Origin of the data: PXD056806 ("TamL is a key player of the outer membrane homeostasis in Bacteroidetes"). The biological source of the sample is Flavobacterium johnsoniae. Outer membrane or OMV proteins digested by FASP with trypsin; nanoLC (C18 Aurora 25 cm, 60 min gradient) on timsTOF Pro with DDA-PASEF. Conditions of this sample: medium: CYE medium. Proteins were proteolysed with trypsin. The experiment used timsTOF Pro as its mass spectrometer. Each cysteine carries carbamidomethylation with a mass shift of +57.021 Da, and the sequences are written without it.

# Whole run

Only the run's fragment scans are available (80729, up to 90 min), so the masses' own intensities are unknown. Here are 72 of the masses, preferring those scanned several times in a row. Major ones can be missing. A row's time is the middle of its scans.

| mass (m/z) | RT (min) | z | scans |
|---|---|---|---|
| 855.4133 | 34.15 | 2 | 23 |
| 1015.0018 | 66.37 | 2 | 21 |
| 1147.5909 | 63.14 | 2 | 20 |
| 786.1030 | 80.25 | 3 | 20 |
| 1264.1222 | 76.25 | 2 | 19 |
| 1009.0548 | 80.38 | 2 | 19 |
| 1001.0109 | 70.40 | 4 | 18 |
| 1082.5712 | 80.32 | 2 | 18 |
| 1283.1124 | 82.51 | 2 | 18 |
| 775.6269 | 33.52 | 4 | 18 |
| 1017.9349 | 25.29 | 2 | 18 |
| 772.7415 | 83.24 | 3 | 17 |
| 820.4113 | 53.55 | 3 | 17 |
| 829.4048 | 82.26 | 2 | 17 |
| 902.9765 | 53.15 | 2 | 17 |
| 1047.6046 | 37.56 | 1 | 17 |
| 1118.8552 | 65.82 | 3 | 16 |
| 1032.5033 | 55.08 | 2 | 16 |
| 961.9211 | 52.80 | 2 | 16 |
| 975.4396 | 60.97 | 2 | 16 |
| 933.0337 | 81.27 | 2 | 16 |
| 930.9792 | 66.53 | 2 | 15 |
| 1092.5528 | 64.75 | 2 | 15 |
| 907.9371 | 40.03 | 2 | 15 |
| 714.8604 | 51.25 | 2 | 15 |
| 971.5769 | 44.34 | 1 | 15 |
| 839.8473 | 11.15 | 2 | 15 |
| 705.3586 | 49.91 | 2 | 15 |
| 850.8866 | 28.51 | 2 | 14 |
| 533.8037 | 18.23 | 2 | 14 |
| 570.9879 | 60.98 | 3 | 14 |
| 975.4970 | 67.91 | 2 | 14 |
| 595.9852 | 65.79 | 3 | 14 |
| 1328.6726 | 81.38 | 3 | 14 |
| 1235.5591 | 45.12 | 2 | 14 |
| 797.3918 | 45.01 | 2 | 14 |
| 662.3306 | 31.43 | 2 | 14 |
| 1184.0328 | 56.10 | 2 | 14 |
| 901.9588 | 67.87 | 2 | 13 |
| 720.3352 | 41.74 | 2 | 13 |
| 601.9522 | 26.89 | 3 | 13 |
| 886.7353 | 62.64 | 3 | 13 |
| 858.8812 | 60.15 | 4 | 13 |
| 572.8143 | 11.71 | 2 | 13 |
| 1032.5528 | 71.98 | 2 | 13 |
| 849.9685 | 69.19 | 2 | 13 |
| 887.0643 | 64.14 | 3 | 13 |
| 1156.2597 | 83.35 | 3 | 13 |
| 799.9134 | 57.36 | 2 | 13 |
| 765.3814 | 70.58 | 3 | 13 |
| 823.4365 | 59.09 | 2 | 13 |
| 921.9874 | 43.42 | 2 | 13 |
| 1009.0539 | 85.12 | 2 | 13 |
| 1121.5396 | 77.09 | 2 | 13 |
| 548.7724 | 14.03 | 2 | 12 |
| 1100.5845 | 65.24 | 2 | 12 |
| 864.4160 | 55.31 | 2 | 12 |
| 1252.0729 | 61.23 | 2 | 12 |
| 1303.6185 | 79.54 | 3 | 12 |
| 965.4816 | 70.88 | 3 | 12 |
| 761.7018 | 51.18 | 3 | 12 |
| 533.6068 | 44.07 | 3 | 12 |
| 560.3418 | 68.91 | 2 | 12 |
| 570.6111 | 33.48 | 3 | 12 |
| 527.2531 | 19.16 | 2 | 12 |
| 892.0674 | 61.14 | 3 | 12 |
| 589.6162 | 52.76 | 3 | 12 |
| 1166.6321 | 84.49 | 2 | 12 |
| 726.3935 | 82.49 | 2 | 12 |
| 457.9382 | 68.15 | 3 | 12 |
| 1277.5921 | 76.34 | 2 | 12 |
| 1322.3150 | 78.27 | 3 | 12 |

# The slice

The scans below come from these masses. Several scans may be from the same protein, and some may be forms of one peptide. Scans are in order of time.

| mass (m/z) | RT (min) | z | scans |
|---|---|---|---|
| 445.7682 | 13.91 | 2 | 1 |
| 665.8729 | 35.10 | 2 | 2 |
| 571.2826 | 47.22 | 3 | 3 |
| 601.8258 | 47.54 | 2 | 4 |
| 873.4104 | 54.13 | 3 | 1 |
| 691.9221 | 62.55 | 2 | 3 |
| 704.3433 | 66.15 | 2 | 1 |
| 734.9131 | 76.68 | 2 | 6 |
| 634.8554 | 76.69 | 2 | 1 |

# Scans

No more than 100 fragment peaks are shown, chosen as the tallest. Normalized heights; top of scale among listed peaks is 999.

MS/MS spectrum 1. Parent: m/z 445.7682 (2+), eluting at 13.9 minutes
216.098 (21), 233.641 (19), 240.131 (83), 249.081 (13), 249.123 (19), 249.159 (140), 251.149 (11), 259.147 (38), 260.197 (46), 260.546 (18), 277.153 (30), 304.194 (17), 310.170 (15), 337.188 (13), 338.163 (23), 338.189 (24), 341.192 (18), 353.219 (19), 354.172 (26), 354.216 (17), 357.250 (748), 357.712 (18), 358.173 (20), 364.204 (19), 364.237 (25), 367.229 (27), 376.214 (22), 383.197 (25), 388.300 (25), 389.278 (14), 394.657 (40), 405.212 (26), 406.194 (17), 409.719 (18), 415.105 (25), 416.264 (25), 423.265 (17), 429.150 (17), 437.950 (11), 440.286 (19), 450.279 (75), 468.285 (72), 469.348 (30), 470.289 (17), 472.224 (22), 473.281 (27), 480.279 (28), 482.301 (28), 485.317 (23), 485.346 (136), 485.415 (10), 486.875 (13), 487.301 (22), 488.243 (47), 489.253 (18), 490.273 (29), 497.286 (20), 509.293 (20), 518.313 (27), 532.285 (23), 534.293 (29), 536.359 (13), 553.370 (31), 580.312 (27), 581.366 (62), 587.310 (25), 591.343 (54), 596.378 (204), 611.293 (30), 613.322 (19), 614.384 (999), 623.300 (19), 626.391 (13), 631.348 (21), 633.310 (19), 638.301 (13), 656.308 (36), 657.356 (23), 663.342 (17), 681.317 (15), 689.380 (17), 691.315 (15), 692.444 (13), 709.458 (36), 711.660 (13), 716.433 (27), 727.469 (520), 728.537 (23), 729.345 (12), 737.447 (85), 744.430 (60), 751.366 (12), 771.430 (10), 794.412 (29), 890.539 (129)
Potential peptides:
#1 YLEKPLK	almost certain, 99%
Protein: Alanine dehydrogenase (SAMN05444388_102661, A0A1M5JRC5)
Annotated peaks:
a_2	249.16
b_2-H2O	259.15
y_2	260.20
b_2	277.15
y_3	357.25
b_6-NH3^2	364.20
y_6^2	364.24
b_3	406.19
int(LEKP)	468.29
y_4	485.35
b_4	534.29
y_5-H2O	596.38
b_5-H2O	613.32
y_5	614.38
b_5	631.35
y_6-H2O	709.46
a_6	716.43
y_6	727.47
b_6	744.43
precursor	890.54

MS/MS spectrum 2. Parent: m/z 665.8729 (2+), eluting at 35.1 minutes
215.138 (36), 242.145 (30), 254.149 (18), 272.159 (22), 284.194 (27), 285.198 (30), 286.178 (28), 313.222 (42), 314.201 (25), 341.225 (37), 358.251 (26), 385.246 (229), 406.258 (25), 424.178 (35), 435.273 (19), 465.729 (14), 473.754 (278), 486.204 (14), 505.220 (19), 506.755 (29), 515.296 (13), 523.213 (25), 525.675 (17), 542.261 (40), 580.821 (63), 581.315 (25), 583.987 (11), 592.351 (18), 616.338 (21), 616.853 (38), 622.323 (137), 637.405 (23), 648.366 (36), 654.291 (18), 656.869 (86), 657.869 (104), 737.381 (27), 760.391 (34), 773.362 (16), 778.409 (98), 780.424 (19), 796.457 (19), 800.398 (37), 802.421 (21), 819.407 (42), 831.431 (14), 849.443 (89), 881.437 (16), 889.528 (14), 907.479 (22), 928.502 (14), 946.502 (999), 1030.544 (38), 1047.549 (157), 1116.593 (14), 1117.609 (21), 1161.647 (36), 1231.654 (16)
Potential peptides:
#1 VALTPAGVSEMKK	almost certain, 99%
Protein: Alanine dehydrogenase (SAMN05444388_102661, A0A1M5JRC5)
Annotated peaks:
int(LT)	215.14
b_3	284.19
int(ALT)	286.18
b_4	385.25
y_9^2	473.75
y_11^2	580.82
b_7-H2O	592.35
y_12^2	616.34
y_5	622.32
precursor-H2O^2	656.87
y_7-H2O	760.39
y_7	778.41
b_9	796.46
y_8-H2O	831.43
y_8	849.44
b_10-H2O	907.48
y_9-H2O	928.50
y_9	946.50
y_10	1047.55
y_12	1231.65

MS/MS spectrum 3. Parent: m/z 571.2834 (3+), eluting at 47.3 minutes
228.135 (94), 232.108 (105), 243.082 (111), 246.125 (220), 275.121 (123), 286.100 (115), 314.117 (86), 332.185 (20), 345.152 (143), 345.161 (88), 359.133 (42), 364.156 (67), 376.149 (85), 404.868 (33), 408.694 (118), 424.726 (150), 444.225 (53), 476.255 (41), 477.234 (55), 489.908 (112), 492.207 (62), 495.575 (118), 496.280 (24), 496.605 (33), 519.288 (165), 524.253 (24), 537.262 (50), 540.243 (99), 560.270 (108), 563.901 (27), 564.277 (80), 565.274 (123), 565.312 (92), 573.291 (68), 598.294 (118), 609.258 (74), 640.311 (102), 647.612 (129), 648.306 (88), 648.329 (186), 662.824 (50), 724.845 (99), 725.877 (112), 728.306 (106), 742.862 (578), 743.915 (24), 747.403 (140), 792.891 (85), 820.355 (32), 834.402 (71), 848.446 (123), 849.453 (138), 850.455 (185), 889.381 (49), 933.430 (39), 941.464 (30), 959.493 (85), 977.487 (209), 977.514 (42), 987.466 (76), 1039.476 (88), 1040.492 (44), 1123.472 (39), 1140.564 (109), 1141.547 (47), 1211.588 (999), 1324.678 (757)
Potential peptides:
#1 GAVCLAYETVEKTDR	almost certain, 99%
Protein: Alanine dehydrogenase (SAMN05444388_102661, A0A1M5JRC5)
Annotated peaks:
b_3	228.14
int(CLA)	345.16
y_7^2	424.73
int(AVCL)	444.23
int(LAYE)	477.23
y_12^3	495.58
y_4	519.29
precursor-H2O^3	565.27
y_5	648.33
y_12^2	742.86
y_6	747.40
y_7	848.45
y_8	977.49
y_9	1140.56
y_10	1211.59
y_11	1324.68

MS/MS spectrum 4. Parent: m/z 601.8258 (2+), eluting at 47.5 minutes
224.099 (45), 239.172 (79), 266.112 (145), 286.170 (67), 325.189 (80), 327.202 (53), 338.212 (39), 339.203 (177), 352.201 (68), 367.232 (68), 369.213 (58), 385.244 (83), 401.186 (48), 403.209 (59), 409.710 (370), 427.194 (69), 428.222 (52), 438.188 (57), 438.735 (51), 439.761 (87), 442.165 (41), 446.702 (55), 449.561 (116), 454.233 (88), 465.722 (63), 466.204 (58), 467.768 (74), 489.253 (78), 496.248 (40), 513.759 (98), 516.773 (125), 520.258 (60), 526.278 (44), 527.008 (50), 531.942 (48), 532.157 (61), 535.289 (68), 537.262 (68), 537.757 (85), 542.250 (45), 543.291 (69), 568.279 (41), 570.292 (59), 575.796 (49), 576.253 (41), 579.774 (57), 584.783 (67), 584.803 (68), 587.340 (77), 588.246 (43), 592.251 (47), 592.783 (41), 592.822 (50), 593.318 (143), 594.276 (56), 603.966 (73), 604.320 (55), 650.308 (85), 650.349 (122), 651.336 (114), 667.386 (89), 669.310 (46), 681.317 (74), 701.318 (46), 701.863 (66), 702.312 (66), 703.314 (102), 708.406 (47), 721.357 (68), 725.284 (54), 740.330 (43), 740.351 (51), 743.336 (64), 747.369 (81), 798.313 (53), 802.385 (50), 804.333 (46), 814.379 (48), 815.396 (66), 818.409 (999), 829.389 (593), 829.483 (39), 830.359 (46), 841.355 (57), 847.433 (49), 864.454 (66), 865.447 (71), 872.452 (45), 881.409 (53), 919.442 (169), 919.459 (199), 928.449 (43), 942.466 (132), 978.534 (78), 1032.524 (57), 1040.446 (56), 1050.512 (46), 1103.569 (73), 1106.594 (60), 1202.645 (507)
Against scan 2, this peptide measures about 128.09 Da lighter. Shared peaks include scan 2's b_4. Moved by the same mass, divided by the ion's charge: that scan's y_7 to 650.31 (y_6 here), y_8 to 721.36 (y_7 here), y_9 to 818.41 (y_8 here), y_9^2 to 409.71 (y_8^2 here), y_10 to 919.46 (y_9 here).
Potential peptides:
#1 VALTPAGVSEMK	almost certain, 99%
Protein: Alanine dehydrogenase (SAMN05444388_102661, A0A1M5JRC5)
Annotated peaks:
int(PAGV)	325.19
b_4-H2O	367.23
b_4	385.24
y_8-NH3^2	401.19
y_8^2	409.71
y_10^2	516.77
y_11-H2O^2	543.29
precursor-H2O^2	592.82
precursor-NH3^2	593.32
y_6	650.31
y_7	721.36
y_8	818.41
y_9	919.46
y_10	1032.52
y_11	1103.57
precursor	1202.65

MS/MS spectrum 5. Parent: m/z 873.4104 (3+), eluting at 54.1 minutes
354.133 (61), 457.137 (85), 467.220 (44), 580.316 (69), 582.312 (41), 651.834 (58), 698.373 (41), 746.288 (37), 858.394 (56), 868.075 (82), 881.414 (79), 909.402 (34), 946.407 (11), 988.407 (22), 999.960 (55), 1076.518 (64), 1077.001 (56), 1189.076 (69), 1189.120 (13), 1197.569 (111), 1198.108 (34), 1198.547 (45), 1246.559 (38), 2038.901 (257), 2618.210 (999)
Potential peptides:
#1 SHELIFENETHQSAHCYQFLK	highly likely, 90%
Protein: PD-(D/E)XK nuclease superfamily protein (Fjoh_3587, A5FDX0)
Annotated peaks:
b_4	467.22
b_5	580.32
y_5	698.37
y_15^2	946.41
y_17^2	1076.52
y_19^2	1197.57
y_16	2038.90
precursor	2618.21

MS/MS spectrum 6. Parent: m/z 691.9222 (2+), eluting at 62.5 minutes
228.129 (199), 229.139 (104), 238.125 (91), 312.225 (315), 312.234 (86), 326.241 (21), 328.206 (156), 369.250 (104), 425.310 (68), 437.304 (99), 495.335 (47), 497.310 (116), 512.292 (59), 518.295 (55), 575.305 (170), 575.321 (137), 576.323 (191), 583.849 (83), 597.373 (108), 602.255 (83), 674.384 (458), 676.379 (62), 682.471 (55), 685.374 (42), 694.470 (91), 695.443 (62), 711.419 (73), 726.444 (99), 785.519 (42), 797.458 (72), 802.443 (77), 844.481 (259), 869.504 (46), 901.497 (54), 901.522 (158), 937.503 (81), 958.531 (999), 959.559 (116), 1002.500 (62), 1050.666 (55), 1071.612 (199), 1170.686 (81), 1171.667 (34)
Potential peptides:
#1 VLVLGGGIVGTQAAK	almost certain, 99%
Protein: Alanine dehydrogenase (SAMN05444388_102661, A0A1M5JRC5)
Annotated peaks:
b_3	312.23
b_4	425.31
y_5	518.30
y_6	575.32
y_7	674.38
y_9	844.48
y_10	901.52
y_11	958.53
y_12	1071.61
y_13	1170.69

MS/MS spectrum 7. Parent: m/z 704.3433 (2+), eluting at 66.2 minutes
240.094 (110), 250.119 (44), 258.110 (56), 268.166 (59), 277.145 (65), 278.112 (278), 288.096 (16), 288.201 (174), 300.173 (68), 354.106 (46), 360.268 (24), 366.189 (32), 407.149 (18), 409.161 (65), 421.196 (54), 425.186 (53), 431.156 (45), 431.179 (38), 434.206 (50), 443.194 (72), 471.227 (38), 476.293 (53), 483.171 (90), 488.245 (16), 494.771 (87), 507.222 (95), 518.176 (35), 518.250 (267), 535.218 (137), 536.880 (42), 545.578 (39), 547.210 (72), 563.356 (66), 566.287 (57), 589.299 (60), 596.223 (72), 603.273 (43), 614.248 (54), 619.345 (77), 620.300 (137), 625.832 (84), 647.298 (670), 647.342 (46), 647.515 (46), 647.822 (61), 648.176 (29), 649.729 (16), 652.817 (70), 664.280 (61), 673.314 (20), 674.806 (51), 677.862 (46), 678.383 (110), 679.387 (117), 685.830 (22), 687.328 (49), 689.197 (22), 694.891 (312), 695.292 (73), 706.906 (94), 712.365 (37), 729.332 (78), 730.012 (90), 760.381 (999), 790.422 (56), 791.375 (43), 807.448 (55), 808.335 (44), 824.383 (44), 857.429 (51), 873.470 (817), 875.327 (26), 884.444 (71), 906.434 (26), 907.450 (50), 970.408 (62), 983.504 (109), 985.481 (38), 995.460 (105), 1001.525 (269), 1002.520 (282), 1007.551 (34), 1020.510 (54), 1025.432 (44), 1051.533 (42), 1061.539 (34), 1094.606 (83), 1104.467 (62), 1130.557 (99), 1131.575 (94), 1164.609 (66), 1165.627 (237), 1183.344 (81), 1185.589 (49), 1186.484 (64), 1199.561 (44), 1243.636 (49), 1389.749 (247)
Potential peptides:
#1 NYEQILEDDLR	almost certain, 99%
Protein: PD-(D/E)XK nuclease superfamily protein (Fjoh_3587, A5FDX0)
Annotated peaks:
a_2	250.12
b_2	278.11
y_2	288.20
b_3	407.15
y_4	518.25
b_4	535.22
y_5	647.30
y_6	760.38
y_7	873.47
y_8-H2O	983.50
y_8	1001.53
y_8 M+1	1002.52
y_9	1130.56

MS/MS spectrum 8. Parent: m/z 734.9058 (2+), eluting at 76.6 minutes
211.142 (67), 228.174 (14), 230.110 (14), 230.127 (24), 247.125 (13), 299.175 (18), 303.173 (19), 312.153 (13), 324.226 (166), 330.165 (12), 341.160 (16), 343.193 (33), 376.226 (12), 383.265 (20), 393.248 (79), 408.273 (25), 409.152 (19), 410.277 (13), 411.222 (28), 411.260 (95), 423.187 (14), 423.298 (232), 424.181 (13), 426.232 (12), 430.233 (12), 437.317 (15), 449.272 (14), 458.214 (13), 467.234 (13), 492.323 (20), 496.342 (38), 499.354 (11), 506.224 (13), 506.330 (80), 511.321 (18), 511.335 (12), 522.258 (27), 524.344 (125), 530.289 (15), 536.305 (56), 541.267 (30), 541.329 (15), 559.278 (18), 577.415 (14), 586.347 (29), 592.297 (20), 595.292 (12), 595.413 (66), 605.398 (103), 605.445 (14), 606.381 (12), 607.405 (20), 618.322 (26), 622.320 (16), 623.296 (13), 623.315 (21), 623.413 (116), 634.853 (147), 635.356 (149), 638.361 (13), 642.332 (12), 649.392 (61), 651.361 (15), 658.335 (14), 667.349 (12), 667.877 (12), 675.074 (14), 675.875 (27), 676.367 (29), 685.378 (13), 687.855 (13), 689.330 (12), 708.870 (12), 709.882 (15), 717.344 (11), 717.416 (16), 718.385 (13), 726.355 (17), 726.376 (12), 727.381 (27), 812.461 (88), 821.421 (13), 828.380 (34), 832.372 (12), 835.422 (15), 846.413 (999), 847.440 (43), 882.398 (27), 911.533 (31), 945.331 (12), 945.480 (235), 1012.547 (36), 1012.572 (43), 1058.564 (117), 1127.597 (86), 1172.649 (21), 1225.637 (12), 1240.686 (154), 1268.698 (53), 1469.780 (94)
Potential peptides:
#1 SLPLLVPMSEVAGR	highly likely, 90%
Protein: Alanine dehydrogenase (SAMN05444388_102661, A0A1M5JRC5)
Annotated peaks:
int(LP)	211.14
y_3	303.17
int(LPL)	324.23
a_4	383.27
b_4-H2O	393.25
b_4	411.26
int(PLLV)	423.30
b_5-H2O	506.33
b_5	524.34
a_6	595.41
b_6-H2O	605.40
y_6	618.32
b_6	623.41
y_12^2	634.85
y_12^2 M+1	635.36
y_8	846.41
y_9	945.48
y_10	1058.56
y_12	1268.70

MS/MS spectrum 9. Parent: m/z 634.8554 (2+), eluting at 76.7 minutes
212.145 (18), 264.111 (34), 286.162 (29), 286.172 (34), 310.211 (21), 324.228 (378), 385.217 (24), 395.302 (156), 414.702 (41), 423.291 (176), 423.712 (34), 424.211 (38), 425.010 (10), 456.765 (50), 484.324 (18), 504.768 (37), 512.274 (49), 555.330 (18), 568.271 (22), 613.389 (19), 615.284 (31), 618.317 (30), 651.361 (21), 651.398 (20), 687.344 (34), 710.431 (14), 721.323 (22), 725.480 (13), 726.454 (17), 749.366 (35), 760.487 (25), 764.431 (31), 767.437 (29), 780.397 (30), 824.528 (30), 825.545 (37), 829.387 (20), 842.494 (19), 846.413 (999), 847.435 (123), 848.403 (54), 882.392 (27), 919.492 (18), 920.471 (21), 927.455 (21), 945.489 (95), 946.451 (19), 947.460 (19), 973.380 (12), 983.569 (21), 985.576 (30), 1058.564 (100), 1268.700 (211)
Relative to scan 8, this peptide measures about 200.10 Da lighter. Recurring here: that scan's y_6, y_8, y_9 and y_10.
Potential peptides:
#1 PLLVPMSEVAGR	highly likely, 90%
Protein: Alanine dehydrogenase (SAMN05444388_102661, A0A1M5JRC5)
Annotated peaks:
int(LVP)	310.21
b_3	324.23
y_4-NH3	385.22
a_4	395.30
y_8-H2O^2	414.70
b_4	423.29
y_8^2	423.71
int(PMSEVA)	615.28
y_6	618.32
b_6	651.40
y_7	749.37
y_8-NH3	829.39
y_8	846.41
y_9-H2O	927.46
y_9	945.49
y_10	1058.56
precursor	1268.70

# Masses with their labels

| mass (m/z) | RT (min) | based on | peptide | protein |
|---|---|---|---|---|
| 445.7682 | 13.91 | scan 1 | YLEKPLK | Alanine dehydrogenase (A0A1M5JRC5) |
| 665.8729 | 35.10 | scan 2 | VALTPAGVSEMKK | Alanine dehydrogenase (A0A1M5JRC5) |
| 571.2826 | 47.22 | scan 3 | GAVCLAYETVEKTDR | Alanine dehydrogenase (A0A1M5JRC5) |
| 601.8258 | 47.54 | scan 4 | VALTPAGVSEMK | Alanine dehydrogenase (A0A1M5JRC5) |
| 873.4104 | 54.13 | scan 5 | SHELIFENETHQSAHCYQFLK | PD-(D/E)XK nuclease superfamily protein (A5FDX0) |
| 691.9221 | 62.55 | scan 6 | VLVLGGGIVGTQAAK | Alanine dehydrogenase (A0A1M5JRC5) |
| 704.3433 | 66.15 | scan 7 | NYEQILEDDLR | PD-(D/E)XK nuclease superfamily protein (A5FDX0) |
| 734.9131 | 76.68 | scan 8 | SLPLLVPMSEVAGR | Alanine dehydrogenase (A0A1M5JRC5) |
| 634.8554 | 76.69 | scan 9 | PLLVPMSEVAGR | Alanine dehydrogenase (A0A1M5JRC5) |

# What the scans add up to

- Scans 1, 2, 3, 4, 6, 8 and 9: 7 peptides of Alanine dehydrogenase (SAMN05444388_102661, A0A1M5JRC5). These scans cover residues 16-28, 111-139, 148-154 and 171-185 of its 372 residues.
- Scans 5 and 7: 2 peptides of PD-(D/E)XK nuclease superfamily protein (Fjoh_3587, A5FDX0). These scans cover residues 71-91 and 171-181 of its 318 residues.